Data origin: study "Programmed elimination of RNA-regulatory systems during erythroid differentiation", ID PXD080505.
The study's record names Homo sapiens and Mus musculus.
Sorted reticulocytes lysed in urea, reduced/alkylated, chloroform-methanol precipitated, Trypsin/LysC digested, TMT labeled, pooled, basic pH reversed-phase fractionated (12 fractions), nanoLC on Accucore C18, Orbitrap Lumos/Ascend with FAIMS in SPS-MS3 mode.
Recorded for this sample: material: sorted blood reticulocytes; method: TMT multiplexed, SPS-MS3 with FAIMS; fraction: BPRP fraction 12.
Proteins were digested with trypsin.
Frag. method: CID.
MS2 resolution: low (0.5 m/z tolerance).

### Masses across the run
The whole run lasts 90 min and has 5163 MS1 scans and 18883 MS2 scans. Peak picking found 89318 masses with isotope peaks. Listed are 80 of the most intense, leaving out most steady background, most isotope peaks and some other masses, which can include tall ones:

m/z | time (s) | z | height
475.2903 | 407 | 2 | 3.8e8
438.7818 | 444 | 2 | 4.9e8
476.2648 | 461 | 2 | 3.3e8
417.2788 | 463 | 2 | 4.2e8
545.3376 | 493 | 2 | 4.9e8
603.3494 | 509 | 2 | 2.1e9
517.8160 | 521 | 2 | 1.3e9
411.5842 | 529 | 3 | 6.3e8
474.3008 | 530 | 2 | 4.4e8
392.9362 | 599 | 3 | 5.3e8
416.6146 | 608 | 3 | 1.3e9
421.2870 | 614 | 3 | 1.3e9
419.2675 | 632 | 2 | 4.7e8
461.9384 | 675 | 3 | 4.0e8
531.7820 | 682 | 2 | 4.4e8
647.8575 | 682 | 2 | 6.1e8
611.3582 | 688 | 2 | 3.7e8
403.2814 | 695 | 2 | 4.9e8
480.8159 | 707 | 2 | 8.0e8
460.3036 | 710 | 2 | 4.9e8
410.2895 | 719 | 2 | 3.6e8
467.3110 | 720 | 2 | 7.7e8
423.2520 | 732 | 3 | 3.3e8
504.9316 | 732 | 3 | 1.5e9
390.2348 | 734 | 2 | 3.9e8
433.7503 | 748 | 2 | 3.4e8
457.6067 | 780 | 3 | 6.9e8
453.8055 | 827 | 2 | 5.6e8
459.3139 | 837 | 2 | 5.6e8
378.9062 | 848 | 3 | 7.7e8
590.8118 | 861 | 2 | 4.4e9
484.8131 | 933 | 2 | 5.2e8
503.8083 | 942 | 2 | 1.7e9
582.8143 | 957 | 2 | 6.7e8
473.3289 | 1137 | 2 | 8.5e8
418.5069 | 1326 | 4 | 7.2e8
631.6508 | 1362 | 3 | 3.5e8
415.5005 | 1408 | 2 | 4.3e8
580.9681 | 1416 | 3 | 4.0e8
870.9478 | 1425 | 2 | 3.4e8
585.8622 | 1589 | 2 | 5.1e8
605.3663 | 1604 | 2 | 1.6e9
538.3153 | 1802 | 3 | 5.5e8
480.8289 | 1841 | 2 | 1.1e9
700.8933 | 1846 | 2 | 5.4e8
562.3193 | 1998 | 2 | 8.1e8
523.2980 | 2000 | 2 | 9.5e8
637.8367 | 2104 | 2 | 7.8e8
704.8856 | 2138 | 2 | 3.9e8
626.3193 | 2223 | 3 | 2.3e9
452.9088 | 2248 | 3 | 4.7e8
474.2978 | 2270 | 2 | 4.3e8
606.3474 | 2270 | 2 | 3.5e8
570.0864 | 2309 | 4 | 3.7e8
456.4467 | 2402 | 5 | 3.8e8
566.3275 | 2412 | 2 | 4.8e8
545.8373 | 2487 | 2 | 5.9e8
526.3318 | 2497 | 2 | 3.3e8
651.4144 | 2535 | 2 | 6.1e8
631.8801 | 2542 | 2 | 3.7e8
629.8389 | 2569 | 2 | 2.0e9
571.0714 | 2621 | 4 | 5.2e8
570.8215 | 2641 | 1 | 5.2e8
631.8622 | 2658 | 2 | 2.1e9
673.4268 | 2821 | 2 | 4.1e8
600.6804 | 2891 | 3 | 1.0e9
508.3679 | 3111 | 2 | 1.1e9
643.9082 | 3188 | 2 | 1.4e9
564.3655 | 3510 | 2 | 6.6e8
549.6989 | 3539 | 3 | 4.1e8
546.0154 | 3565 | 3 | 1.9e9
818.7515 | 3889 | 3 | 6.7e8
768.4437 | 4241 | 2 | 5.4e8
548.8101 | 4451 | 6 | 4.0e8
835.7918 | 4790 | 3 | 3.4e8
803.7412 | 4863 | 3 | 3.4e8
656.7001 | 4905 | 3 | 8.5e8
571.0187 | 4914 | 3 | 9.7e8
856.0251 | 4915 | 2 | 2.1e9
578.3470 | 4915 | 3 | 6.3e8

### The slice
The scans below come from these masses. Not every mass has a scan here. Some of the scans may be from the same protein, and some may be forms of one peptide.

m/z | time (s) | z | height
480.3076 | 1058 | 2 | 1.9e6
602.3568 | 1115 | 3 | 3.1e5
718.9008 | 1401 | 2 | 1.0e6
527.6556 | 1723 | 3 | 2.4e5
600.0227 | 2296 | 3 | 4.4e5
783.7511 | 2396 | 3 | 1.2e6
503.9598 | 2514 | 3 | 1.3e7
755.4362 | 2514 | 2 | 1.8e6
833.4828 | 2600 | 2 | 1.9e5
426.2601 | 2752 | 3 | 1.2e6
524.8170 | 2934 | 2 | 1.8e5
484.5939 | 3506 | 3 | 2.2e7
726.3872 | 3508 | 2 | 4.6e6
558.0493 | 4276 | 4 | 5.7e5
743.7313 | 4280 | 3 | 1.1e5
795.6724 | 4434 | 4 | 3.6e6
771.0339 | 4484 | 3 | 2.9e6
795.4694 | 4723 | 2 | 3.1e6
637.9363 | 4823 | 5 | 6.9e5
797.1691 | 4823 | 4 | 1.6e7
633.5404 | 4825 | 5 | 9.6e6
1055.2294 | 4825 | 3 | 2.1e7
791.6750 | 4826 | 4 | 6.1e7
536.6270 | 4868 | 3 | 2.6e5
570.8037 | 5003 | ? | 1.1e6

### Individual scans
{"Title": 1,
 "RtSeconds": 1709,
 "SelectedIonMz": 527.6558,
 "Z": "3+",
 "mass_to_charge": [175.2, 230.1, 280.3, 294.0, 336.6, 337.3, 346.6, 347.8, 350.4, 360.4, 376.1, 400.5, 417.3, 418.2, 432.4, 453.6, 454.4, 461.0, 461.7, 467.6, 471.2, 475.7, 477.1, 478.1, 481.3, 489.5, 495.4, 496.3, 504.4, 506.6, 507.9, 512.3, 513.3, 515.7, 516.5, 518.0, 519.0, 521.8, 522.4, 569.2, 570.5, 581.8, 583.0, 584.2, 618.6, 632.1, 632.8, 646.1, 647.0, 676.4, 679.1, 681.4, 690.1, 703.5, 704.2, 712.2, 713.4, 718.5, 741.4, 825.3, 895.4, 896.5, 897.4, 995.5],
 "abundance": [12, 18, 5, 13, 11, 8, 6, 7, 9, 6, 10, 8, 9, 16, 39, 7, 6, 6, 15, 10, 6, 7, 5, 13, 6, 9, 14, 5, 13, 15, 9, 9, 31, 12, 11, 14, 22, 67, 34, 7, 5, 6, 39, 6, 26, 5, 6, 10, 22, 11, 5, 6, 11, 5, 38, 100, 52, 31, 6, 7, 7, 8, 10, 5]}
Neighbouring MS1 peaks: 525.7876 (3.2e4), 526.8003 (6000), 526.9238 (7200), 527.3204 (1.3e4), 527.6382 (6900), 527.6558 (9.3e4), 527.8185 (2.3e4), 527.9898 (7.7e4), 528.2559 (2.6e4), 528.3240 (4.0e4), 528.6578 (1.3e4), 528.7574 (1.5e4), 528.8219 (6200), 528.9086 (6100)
Proposed sequence: [+229.1629]-K[+229.1629]IYSTLAGNR (almost certain)
Protein: Electrogenic aspartate/glutamate antiporter SLC25A13, mitochondrial (Slc25a13, Q9QXX4)
Assigned peaks:
- 175.2: y1
- 417.3: y4
- 432.4: b3++ or y8-H2O++
- 521.8: prec-H2O+++
- 583.0: b6++
- 618.6: b7++
- 647.0: b8++
- 704.2: b9++
- 718.5: y7

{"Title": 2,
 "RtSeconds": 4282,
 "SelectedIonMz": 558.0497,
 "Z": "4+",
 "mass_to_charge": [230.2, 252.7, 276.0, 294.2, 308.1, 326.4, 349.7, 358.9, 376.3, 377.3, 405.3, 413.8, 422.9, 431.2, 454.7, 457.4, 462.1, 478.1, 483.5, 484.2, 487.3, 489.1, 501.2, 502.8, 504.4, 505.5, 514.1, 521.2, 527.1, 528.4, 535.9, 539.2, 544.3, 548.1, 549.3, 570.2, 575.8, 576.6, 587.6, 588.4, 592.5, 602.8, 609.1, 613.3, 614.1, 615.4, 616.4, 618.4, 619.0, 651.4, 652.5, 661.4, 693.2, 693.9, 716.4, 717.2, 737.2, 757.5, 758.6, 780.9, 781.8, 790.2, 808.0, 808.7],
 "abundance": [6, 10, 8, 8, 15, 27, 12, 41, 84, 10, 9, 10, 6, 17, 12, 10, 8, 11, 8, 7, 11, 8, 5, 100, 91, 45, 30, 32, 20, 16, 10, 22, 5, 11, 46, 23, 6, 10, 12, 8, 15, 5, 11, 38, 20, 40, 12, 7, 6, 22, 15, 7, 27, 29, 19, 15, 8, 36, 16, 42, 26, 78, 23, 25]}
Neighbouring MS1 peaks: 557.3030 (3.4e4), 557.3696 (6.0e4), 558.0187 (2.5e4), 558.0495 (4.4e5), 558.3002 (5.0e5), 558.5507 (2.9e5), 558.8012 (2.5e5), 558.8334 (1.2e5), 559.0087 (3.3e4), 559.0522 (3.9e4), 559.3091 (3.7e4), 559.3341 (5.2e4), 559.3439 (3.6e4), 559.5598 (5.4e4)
Proposed sequence: [+229.1629]-GNTLTQC[+57.0215]LGFQEFQK[+229.1629] (almost certain)
Protein: Spectrin beta chain, erythrocytic (Sptb, P15508)
Assigned peaks:
- 252.7: y2++
- 326.4: y3++
- 376.3: y1
- 377.3: y1 isotope
- 454.7: y5++
- 487.3: y2-NH3
- 502.8: b7++
- 504.4: y2
- 528.4: y6++
- 613.3: y8++
- 615.4: b4
- 616.4: b4 isotope
- 651.4: y3
- 661.4: b10++
- 716.4: b5
- 757.5: y10++
- 780.9: b12-H2O++
- 790.2: b12++
- 808.0: y11++

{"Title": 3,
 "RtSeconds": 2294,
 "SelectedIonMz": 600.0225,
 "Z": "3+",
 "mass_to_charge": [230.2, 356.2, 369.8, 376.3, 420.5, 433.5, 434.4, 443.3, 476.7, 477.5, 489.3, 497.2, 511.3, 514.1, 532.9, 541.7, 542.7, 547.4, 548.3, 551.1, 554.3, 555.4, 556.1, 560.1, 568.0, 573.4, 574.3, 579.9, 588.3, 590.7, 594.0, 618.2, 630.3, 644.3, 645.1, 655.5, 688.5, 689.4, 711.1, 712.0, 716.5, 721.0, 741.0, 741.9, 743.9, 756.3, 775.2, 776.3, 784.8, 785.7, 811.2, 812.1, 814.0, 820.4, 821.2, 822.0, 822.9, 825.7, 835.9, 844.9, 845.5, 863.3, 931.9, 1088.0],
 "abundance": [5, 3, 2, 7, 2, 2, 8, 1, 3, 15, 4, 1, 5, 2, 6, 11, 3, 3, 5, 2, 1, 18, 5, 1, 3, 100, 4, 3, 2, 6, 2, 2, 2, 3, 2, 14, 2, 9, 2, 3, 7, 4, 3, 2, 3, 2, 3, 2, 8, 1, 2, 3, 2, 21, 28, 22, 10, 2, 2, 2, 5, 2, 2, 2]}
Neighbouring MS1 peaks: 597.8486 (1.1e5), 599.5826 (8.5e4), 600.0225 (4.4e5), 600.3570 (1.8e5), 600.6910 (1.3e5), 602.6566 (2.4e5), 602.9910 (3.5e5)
Proposed sequence: [+229.1629]-K[+229.1629]EEIEAEIK[+229.1629] with a sodium ion in place of a proton (+21.982 Da) (unlocalised) (highly likely)
Protein: 26S proteasome non-ATPase regulatory subunit 9 (Psmd9, Q9CR00)
Assigned peaks:
- 376.3: y1
- 477.5: y6++
- 541.7: y7++
- 555.4: b5++
- 655.5: b7++
- 689.4: y4
- 712.0: b8++
- 716.5: b2
- 845.5: b3

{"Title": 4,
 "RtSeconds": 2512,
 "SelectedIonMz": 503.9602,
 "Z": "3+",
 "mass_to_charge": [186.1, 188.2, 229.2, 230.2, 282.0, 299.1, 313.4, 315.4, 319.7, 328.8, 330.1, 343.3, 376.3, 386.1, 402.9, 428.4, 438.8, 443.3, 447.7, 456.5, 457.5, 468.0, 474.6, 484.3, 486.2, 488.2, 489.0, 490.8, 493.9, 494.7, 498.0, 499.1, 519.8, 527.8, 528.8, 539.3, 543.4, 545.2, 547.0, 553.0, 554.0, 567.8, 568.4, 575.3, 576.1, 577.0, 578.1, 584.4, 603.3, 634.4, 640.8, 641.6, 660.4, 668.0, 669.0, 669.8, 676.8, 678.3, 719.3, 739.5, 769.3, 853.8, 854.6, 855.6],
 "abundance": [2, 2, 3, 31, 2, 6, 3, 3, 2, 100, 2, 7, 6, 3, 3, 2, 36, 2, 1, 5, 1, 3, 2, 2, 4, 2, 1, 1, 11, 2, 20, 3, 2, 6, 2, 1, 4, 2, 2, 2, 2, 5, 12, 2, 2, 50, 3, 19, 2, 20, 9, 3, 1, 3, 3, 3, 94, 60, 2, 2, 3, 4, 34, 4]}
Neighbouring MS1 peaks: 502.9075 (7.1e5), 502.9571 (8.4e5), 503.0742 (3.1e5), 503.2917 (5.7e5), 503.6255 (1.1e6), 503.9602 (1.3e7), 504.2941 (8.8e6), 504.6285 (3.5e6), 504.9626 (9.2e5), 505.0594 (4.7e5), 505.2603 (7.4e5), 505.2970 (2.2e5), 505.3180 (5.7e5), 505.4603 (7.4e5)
Proposed sequence: [+229.1629]-ILSPVDSGNK[+229.1629] with a sodium ion in place of a proton (+21.982 Da) (unlocalised) (highly likely)
Protein: Spectrin beta chain, erythrocytic (Sptb, P15508)
Assigned peaks:
- 343.3: b1
- 376.3: y1
- 428.4: a2
- 438.8: b6++
- 498.0: prec-H2O+++
- 527.8: y8++
- 543.4: b3
- 584.4: y9++
- 634.4: y4
- 739.5: b5

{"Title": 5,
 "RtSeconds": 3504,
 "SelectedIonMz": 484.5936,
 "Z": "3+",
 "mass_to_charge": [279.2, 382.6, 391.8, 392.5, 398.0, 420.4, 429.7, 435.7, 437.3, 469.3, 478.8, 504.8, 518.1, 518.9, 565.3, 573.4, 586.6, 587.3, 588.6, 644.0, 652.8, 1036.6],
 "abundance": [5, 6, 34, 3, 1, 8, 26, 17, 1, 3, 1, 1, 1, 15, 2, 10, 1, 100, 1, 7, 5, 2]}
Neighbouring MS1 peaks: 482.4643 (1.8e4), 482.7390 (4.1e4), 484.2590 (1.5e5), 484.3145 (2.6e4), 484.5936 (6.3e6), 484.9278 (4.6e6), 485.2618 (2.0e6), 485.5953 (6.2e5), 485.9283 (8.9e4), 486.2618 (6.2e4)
Proposed sequence: [+229.1629]-RLENMYHLF (almost certain)
Protein: Spectrin beta chain, erythrocytic (Sptb, P15508)
Assigned peaks:
- 279.2: y2
- 391.8: b7+++
- 429.7: b8+++
- 518.9: b6++
- 587.3: b7++
- 644.0: b8++
- 1036.6: b6

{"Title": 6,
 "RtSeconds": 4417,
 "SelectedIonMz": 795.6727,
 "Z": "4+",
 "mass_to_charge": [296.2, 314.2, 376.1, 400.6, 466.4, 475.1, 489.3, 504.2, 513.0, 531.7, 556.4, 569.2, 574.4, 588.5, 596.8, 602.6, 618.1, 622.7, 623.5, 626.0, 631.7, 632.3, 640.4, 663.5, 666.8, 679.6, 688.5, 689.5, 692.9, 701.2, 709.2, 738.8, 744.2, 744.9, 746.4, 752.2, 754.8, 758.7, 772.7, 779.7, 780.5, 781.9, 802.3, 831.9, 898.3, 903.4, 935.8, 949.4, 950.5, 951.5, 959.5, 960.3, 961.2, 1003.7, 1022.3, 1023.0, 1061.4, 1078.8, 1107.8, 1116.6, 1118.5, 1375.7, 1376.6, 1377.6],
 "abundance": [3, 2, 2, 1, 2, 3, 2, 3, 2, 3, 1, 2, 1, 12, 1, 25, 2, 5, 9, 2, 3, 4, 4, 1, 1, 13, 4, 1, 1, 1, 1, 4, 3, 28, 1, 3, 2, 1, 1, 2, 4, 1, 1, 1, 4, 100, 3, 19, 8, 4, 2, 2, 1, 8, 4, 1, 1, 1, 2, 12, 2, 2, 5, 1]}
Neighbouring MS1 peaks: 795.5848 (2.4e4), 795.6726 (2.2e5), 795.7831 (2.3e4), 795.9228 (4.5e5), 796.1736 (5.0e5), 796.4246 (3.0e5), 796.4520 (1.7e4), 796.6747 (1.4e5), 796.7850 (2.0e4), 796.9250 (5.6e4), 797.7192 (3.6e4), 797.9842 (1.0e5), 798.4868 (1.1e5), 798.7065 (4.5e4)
Proposed sequence: [+229.1629]-AVASEDM[+15.9949]PESLPEAEQLLQQHAAIK[+229.1629] (almost certain)
Protein: Spectrin beta chain, erythrocytic (Sptb, P15508)
Assigned peaks:
- 489.3: y2
- 513.0: y7++
- 588.5: b9++
- 602.6: y14+++
- 679.6: b11-H2O++
- 744.9: y18+++
- 903.4: y14++
- 949.4: b7
- 950.5: b7 isotope
- 959.5: y15++
- 1022.3: b17++
- 1116.6: y18++

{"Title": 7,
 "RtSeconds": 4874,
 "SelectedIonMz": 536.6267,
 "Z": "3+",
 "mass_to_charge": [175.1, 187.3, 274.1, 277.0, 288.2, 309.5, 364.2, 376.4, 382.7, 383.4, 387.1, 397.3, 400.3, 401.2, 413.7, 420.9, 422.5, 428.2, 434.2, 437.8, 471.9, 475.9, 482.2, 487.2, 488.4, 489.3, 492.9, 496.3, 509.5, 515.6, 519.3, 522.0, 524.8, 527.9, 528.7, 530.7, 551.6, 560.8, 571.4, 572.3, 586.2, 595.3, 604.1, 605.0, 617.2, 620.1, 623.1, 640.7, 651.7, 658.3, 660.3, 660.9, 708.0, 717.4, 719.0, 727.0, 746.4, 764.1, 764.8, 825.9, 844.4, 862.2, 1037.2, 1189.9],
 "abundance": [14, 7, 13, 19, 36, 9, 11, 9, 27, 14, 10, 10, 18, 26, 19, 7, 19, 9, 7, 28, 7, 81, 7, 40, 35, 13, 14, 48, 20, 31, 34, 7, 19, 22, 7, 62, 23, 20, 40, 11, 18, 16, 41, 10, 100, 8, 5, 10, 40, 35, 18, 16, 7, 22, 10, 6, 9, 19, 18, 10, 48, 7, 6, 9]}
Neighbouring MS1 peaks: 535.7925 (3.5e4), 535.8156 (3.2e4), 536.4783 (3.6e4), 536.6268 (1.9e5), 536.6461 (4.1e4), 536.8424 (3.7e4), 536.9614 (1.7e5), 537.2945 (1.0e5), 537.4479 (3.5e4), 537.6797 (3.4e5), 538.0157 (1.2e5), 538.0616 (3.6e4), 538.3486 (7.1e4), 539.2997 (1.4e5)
Proposed sequence: [+229.1629]-DLLSWM[+15.9949]ESIIR (almost certain)
Protein: Spectrin beta chain, erythrocytic (Sptb, P15508)
Assigned peaks:
- 175.1: y1
- 288.2: y2
- 309.5: y5++
- 382.7: y6++
- 401.2: y3
- 413.7: b5-H2O++
- 475.9: y7++
- 487.2: b6-H2O++
- 496.3: b6++
- 519.3: y8++
- 530.7: prec-H2O+++
- 560.8: b7++
- 571.4: b3
- 572.3: b3 isotope
- 595.3: b8-H2O++
- 604.1: b8++
- 617.2: y5
- 658.3: b4
- 660.9: b9++
- 717.4: b10++
- 746.4: y6-H2O
- 844.4: b5

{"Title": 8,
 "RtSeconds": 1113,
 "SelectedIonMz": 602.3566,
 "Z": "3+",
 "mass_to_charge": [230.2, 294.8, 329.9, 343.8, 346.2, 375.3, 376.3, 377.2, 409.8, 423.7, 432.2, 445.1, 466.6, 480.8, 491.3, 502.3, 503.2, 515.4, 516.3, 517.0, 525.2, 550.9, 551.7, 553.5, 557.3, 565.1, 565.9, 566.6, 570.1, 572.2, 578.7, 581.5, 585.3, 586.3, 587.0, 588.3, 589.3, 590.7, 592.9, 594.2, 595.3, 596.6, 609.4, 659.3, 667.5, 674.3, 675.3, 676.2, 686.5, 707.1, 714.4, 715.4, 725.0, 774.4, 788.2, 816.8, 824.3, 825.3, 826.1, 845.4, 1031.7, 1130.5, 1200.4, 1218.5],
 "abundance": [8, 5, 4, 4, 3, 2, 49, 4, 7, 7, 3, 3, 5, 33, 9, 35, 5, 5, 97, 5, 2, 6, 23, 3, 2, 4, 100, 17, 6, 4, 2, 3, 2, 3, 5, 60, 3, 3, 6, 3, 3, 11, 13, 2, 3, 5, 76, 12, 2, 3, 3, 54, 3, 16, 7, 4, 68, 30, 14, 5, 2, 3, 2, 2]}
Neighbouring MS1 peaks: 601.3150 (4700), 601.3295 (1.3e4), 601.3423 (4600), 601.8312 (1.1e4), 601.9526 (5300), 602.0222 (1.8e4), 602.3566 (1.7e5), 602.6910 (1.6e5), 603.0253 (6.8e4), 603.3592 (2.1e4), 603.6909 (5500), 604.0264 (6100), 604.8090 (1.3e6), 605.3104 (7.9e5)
Proposed sequence: [+229.1629]-K[+229.1629]VC[+57.0215]NAVSPDK[+229.1629] (almost certain)
Protein: Bifunctional methylenetetrahydrofolate dehydrogenase/cyclohydrolase, mitochondrial (Mthfd2, P18155)
Assigned peaks:
- 376.3: y1
- 377.2: y1 isotope
- 491.3: y2
- 516.3: b5++
- 551.7: y8-NH3++ or y8-H2O++
- 565.9: b6++
- 588.3: y3
- 589.3: y3 isotope
- 596.6: prec-H2O+++
- 609.4: b7++
- 675.3: y4
- 676.2: y4 isotope
- 686.5: b2
- 715.4: b9++
- 774.4: y5
- 845.4: y6
- 1031.7: b5
- 1218.5: y9

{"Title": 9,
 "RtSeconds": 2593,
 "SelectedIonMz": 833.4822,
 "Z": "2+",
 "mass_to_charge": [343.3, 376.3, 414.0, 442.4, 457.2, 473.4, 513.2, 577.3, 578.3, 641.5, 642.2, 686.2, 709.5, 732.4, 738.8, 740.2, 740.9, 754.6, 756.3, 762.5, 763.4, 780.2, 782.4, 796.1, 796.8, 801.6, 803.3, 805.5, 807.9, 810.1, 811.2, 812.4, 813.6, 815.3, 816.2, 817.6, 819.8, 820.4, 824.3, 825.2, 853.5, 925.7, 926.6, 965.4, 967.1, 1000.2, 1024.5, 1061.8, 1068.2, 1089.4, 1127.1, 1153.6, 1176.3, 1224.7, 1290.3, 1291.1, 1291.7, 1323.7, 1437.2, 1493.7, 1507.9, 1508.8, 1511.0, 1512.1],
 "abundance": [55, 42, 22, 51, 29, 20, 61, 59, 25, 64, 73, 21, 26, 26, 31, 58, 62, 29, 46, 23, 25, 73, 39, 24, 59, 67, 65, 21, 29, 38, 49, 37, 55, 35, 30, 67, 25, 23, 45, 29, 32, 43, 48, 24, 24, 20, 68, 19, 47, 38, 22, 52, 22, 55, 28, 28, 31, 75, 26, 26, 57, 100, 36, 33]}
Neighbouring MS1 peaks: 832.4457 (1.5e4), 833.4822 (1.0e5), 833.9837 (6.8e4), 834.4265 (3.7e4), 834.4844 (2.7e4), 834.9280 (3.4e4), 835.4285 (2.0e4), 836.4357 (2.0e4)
Proposed sequence: [+229.1629]-LVAEGNLYSNK[+229.1629] (almost certain)
Protein: Spectrin beta chain, erythrocytic (Sptb, P15508)
Assigned peaks:
- 343.3: b1
- 376.3: y1
- 442.4: b2
- 473.4: y2-NH3
- 513.2: b3 or y7++
- 577.3: y3
- 578.3: y3 isotope
- 642.2: b4
- 740.2: y4
- 813.6: b6
- 824.3: prec-H2O++
- 853.5: y5
- 926.6: b7
- 1024.5: y7
- 1089.4: b8
- 1153.6: y8
- 1224.7: y9
- 1323.7: y10

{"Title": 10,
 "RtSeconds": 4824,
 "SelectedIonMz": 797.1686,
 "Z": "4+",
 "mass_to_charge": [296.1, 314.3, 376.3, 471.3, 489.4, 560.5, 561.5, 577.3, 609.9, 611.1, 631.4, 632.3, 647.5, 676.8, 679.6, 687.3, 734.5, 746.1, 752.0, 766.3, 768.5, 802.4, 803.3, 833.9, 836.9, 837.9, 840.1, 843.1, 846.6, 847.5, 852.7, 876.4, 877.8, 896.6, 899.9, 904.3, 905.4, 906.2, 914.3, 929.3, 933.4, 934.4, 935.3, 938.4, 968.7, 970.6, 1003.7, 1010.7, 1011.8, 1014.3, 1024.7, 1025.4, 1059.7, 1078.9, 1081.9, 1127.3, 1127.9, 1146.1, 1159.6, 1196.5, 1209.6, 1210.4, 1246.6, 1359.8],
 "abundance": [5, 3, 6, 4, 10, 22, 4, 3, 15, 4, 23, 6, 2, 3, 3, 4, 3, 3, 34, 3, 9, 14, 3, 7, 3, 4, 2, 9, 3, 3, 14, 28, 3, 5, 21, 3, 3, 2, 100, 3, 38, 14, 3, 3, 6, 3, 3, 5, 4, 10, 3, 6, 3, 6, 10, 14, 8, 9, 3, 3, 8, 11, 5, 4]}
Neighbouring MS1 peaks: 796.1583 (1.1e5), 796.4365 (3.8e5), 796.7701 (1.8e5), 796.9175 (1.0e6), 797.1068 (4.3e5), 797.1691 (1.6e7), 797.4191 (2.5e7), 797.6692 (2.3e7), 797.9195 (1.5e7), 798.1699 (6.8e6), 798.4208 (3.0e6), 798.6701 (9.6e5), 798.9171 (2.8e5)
Proposed sequence: [+229.1629]-AVASEDMPESLPEAEQLLQQHAAIK[+229.1629], carrying a sodium ion in place of a proton (+21.982 Da) at an undetermined site (highly likely)
Protein: Spectrin beta chain, erythrocytic (Sptb, P15508)
Assigned peaks:
- 376.3: y1
- 489.4: y2
- 560.5: y3
- 561.5: y3 isotope
- 609.9: y14+++
- 631.4: y4
- 632.3: y4 isotope
- 687.3: b5
- 752.0: y18+++
- 768.5: y5
- 802.4: b6
- 803.3: b6 isotope
- 840.1: b14++
- 896.6: y6
- 914.3: y14++
- 933.4: b7
- 934.4: b7 isotope
- 970.6: y15++
- 1014.3: y16++
- 1024.7: y7
- 1081.9: b18++
- 1127.3: y18++
- 1159.6: b9
- 1209.6: b20++
- 1246.6: b10
- 1359.8: b11

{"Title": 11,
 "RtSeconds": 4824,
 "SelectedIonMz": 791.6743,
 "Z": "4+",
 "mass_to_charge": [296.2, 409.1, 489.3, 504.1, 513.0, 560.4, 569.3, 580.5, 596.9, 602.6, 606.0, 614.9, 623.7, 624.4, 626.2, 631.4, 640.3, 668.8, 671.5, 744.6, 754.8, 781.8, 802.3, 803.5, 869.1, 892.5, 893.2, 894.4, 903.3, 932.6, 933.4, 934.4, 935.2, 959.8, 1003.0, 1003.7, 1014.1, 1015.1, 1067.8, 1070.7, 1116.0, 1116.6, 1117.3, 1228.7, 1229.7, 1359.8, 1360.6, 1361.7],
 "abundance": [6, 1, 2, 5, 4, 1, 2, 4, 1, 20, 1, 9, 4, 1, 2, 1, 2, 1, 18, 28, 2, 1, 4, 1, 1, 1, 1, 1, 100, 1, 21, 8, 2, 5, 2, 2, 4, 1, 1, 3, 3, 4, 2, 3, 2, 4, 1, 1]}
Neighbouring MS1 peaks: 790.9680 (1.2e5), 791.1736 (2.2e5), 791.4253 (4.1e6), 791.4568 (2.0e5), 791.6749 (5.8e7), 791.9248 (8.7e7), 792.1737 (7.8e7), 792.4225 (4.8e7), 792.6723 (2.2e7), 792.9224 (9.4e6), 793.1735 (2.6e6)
Relative to scan 6, the neutral mass is about 15.99 Da lighter. Recurring here: scan 6's y7++, y14++, y14+++, y15++ and y18+++. Moved by the same mass, divided by the ion's charge: that scan's b7 to 933.4, b17++ to 1014.1.
Proposed sequence: [+229.1629]-AVASEDMPESLPEAEQLLQQHAAIK[+229.1629] (almost certain)
Protein: Spectrin beta chain, erythrocytic (Sptb, P15508)
Assigned peaks:
- 513.0: y7++
- 602.6: y14+++
- 614.9: b10-H2O++
- 640.3: y15+++
- 671.5: b11-H2O++
- 744.6: y18+++
- 802.3: b6
- 803.5: b6 isotope
- 903.3: y14++
- 933.4: b7
- 934.4: b7 isotope
- 959.8: y15++
- 1014.1: b17++
- 1070.7: b18++
- 1116.0: y18++
- 1228.7: b10-H2O
- 1229.7: b10-H2O isotope
- 1359.8: b11
- 1360.6: b11 isotope

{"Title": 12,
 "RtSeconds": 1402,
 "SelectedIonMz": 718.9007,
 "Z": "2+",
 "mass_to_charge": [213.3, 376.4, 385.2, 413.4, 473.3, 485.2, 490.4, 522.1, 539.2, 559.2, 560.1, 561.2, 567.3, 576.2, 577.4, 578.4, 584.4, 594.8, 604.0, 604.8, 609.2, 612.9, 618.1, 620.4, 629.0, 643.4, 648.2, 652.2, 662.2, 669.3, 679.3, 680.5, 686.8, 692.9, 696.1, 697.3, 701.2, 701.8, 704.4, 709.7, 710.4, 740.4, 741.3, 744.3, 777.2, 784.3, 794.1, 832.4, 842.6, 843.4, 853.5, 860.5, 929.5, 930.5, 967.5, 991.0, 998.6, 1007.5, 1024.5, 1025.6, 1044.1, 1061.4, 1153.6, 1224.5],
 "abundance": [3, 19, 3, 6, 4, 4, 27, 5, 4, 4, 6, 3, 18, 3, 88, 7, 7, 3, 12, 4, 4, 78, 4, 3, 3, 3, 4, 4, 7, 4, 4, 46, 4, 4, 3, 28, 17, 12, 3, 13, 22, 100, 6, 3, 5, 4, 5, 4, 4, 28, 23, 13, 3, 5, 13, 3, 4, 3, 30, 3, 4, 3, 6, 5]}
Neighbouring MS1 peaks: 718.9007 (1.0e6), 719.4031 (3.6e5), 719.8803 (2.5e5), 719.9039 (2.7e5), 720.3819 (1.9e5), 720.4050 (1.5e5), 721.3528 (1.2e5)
Relative to scan 9, the neutral mass is about 229.16 Da lighter. Recurring here: that scan's y1, y3, y4, y5, y7, y8 and y9. Shifted by that mass: that scan's b2 to 213.3, b4 to 413.4, b6 to 584.4, b7 to 697.3, b8 to 860.5.
Proposed sequence: LVAEGNLYSNK[+229.1629] (almost certain)
Protein: Spectrin beta chain, erythrocytic (Sptb, P15508)
Assigned peaks:
- 213.3: b2
- 376.4: y1
- 385.2: a4
- 413.4: b4
- 473.3: y2-NH3
- 490.4: y2
- 567.3: b6-NH3
- 577.4: y3
- 578.4: y3 isotope
- 584.4: b6
- 604.0: y9-H2O++
- 612.9: y9++
- 679.3: b7-H2O
- 680.5: b7-NH3
- 697.3: b7
- 709.7: prec-H2O++
- 740.4: y4
- 741.3: y4 isotope
- 832.4: a8
- 842.6: b8-H2O
- 843.4: b8-NH3
- 853.5: y5
- 860.5: b8
- 929.5: b9-H2O
- 930.5: b9-NH3
- 967.5: y6
- 1007.5: y7-NH3
- 1024.5: y7
- 1025.6: y7 isotope
- 1061.4: b10
- 1153.6: y8
- 1224.5: y9

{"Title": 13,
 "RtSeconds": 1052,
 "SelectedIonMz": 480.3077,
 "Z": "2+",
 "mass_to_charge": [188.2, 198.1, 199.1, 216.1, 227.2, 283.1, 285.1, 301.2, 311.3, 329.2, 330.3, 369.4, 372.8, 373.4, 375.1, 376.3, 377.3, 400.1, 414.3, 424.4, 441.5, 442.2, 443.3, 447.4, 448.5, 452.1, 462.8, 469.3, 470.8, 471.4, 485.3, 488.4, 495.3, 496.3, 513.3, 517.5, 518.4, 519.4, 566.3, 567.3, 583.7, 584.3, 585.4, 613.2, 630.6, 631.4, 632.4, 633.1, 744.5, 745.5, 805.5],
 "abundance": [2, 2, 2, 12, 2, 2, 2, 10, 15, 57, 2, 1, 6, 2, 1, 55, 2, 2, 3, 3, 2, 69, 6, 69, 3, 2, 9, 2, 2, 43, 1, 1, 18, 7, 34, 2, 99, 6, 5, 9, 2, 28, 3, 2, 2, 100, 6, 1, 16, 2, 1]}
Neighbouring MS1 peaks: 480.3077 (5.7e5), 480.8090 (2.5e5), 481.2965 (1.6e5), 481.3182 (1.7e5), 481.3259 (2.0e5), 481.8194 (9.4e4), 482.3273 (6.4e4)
Proposed sequence: NTIIAAK[+229.1629] (highly likely)
Protein: Bifunctional methylenetetrahydrofolate dehydrogenase/cyclohydrolase, mitochondrial (Mthfd2, P18155) (or a close relative)
Assigned peaks:
- 199.1: b2-NH3
- 216.1: b2
- 301.2: a3
- 311.3: b3-H2O
- 329.2: b3
- 372.8: y5++
- 376.3: y1
- 377.3: y1 isotope
- 424.4: b4-H2O
- 442.2: b4
- 443.3: b4 isotope
- 447.4: y2
- 448.5: y2 isotope
- 471.4: prec-H2O++
- 495.3: b5-H2O
- 513.3: b5
- 518.4: y3
- 519.4: y3 isotope
- 566.3: b6-H2O
- 567.3: b6-NH3
- 584.3: b6
- 585.4: b6 isotope
- 631.4: y4
- 632.4: y4 isotope
- 744.5: y5
- 745.5: y5 isotope

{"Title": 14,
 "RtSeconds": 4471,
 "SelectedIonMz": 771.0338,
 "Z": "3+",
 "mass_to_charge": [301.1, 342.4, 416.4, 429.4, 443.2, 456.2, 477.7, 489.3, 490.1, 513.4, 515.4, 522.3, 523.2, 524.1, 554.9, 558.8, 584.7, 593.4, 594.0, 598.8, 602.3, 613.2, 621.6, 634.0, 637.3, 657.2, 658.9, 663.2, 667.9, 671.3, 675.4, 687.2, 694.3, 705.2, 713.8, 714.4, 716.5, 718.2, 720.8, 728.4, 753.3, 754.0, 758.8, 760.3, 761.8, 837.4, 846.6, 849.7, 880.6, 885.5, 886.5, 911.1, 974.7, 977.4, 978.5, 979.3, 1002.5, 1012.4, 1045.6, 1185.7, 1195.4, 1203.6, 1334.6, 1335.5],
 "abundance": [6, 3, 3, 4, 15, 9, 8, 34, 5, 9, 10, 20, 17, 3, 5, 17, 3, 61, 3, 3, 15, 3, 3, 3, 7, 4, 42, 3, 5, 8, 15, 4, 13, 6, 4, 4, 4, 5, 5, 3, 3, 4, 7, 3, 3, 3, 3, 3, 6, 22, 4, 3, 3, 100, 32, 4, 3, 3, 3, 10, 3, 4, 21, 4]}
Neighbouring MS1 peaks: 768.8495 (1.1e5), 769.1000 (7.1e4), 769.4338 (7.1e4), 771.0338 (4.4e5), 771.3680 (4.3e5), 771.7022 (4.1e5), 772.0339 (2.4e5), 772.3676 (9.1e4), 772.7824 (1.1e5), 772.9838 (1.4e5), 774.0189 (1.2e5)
Proposed sequence: [+229.1629]-SVVC[+57.0215]PIC[+57.0215]ASMPWGDPSYR (almost certain)
Protein: E3 ubiquitin-protein ligase RNF114 (Rnf114, Q9ET26)
Assigned peaks:
- 416.4: b2
- 443.2: b6++
- 489.3: y8++
- 515.4: b3
- 522.3: y4
- 554.9: y9++
- 558.8: b8++
- 593.4: b9-H2O++
- 602.3: b9++
- 634.0: y11++
- 637.3: y5
- 658.9: b10-H2O++
- 667.9: b10++
- 675.4: b4
- 694.3: y6
- 713.8: y12++
- 716.5: b11++
- 885.5: b6
- 977.4: y8
- 978.5: y8 isotope
- 1045.6: b7
- 1185.7: b9-H2O
- 1203.6: b9
- 1334.6: b10
- 1335.5: b10 isotope

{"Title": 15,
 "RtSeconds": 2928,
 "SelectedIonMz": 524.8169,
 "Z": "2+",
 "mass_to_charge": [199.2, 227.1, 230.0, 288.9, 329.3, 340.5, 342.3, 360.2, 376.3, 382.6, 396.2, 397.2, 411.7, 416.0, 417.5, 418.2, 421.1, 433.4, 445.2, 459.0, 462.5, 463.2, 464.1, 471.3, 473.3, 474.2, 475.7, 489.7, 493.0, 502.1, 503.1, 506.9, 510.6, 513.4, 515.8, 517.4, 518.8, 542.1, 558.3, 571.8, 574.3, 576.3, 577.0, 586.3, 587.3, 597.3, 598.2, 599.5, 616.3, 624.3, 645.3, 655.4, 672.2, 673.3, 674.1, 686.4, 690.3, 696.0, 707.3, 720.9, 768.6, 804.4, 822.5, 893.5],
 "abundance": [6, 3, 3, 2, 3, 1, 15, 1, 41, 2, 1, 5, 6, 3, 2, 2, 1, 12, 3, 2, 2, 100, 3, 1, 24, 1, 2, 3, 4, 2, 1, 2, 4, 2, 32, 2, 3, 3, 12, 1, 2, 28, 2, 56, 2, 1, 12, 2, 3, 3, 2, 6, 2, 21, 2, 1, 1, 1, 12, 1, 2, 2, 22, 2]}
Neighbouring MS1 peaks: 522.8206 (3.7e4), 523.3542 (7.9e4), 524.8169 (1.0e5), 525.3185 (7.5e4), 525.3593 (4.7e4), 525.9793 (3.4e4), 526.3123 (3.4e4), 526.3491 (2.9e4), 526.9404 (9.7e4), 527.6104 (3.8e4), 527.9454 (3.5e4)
Proposed sequence: LLDMLSK[+229.1629] (almost certain)
Protein: Rabankyrin-5 (Ankfy1, Q810B6)
Assigned peaks:
- 199.2: a2
- 227.1: b2
- 342.3: b3
- 376.3: y1
- 411.7: y5++
- 463.2: y2
- 464.1: y2 isotope
- 473.3: b4
- 474.2: b4 isotope
- 515.8: prec-H2O++
- 558.3: y3-H2O or a5
- 576.3: y3
- 586.3: b5
- 587.3: b5 isotope
- 655.4: b6-H2O
- 673.3: b6
- 674.1: b6 isotope
- 707.3: y4
- 804.4: y5-H2O
- 822.5: y5

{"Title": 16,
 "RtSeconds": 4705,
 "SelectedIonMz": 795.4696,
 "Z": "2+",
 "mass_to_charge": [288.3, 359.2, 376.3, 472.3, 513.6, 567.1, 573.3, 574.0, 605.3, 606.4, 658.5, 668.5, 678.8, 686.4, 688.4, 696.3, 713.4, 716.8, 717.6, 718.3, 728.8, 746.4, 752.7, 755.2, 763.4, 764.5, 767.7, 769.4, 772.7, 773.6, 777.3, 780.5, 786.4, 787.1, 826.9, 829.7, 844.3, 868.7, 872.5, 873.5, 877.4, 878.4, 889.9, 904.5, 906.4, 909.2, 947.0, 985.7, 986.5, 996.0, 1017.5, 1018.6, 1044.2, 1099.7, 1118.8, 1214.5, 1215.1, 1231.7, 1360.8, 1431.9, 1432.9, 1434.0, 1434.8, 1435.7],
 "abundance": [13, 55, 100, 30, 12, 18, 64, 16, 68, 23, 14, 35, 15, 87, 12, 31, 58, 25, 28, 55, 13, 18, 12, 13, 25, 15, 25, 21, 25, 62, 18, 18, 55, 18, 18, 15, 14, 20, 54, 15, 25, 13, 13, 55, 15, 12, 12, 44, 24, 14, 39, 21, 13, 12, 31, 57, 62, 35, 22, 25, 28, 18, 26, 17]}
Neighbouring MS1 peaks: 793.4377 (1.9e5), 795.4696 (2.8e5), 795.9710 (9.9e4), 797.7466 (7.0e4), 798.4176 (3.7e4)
Proposed sequence: [+229.1629]-ELTLWINDK[+229.1629] (almost certain)
Protein: Spectrin beta chain, erythrocytic (Sptb, P15508)
Assigned peaks:
- 359.2: b1
- 376.3: y1
- 472.3: b2
- 573.3: b3
- 605.3: y3
- 606.4: y3 isotope
- 668.5: b4-H2O
- 686.4: b4
- 718.3: y4
- 786.4: prec-H2O++
- 872.5: b5
- 873.5: b5 isotope
- 904.5: y5
- 985.7: b6
- 1017.5: y6
- 1018.6: y6 isotope
- 1099.7: b7
- 1118.8: y7
- 1214.5: b8
- 1231.7: y8

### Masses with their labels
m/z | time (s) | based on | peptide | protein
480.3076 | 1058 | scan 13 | NTIIAAK[+229.1629] | Mthfd2 (or a close relative)
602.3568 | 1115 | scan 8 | [+229.1629]-K[+229.1629]VC[+57.0215]NAVSPDK[+229.1629] | Mthfd2
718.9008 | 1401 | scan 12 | LVAEGNLYSNK[+229.1629] | Sptb
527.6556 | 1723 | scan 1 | [+229.1629]-K[+229.1629]IYSTLAGNR | Slc25a13
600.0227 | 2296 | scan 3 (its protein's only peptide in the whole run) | [+229.1629]-K[+229.1629]EEIEAEIK[+229.1629], carrying a sodium ion in place of a proton (+21.982 Da) at an undetermined site | Psmd9 (rests on one peptide)
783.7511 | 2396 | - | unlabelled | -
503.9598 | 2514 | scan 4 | [+229.1629]-ILSPVDSGNK[+229.1629], carrying a sodium ion in place of a proton (+21.982 Da) at an undetermined site | Sptb
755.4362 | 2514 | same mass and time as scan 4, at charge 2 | [+229.1629]-ILSPVDSGNK[+229.1629] plus a sodium ion in place of a proton (+21.982 Da), site not determined | Sptb
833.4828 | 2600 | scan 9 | [+229.1629]-LVAEGNLYSNK[+229.1629] | Sptb
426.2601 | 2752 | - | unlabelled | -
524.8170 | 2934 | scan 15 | LLDMLSK[+229.1629] | Ankfy1
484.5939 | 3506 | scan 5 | [+229.1629]-RLENMYHLF | Sptb
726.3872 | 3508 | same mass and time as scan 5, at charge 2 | [+229.1629]-RLENMYHLF | Sptb
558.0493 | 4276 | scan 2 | [+229.1629]-GNTLTQC[+57.0215]LGFQEFQK[+229.1629] | Sptb
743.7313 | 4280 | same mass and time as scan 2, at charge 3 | [+229.1629]-GNTLTQC[+57.0215]LGFQEFQK[+229.1629] | Sptb
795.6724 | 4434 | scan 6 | [+229.1629]-AVASEDM[+15.9949]PESLPEAEQLLQQHAAIK[+229.1629] | Sptb
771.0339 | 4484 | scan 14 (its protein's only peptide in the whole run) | [+229.1629]-SVVC[+57.0215]PIC[+57.0215]ASMPWGDPSYR | Rnf114 (rests on one peptide)
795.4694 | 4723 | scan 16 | [+229.1629]-ELTLWINDK[+229.1629] | Sptb
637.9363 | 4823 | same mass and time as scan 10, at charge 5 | [+229.1629]-AVASEDMPESLPEAEQLLQQHAAIK[+229.1629] plus a sodium ion in place of a proton (+21.982 Da), site not determined | Sptb
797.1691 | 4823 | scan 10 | [+229.1629]-AVASEDMPESLPEAEQLLQQHAAIK[+229.1629] plus a sodium ion in place of a proton (+21.982 Da), site not determined | Sptb
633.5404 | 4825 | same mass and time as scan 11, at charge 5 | [+229.1629]-AVASEDMPESLPEAEQLLQQHAAIK[+229.1629] | Sptb
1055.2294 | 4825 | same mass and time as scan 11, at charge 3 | [+229.1629]-AVASEDMPESLPEAEQLLQQHAAIK[+229.1629] | Sptb
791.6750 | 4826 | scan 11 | [+229.1629]-AVASEDMPESLPEAEQLLQQHAAIK[+229.1629] | Sptb
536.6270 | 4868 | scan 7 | [+229.1629]-DLLSWM[+15.9949]ESIIR | Sptb
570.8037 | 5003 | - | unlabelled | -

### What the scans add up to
- Scans 2, 4, 5, 6, 7, 9, 10, 11, 12 and 16: 7 peptides of Spectrin beta chain, erythrocytic (Sptb, P15508). These scans cover residues 1075-1099, 1153-1167, 1216-1236, 1277-1285, 1677-1685 and 1905-1915 of its 2128 residues.
- Scans 8 and 13: 2 peptides of Bifunctional methylenetetrahydrofolate dehydrogenase/cyclohydrolase, mitochondrial (Mthfd2, P18155). These scans cover residues 143-152 and 323-329 of its 350 residues. 1 of the peptides could also come from a close relative.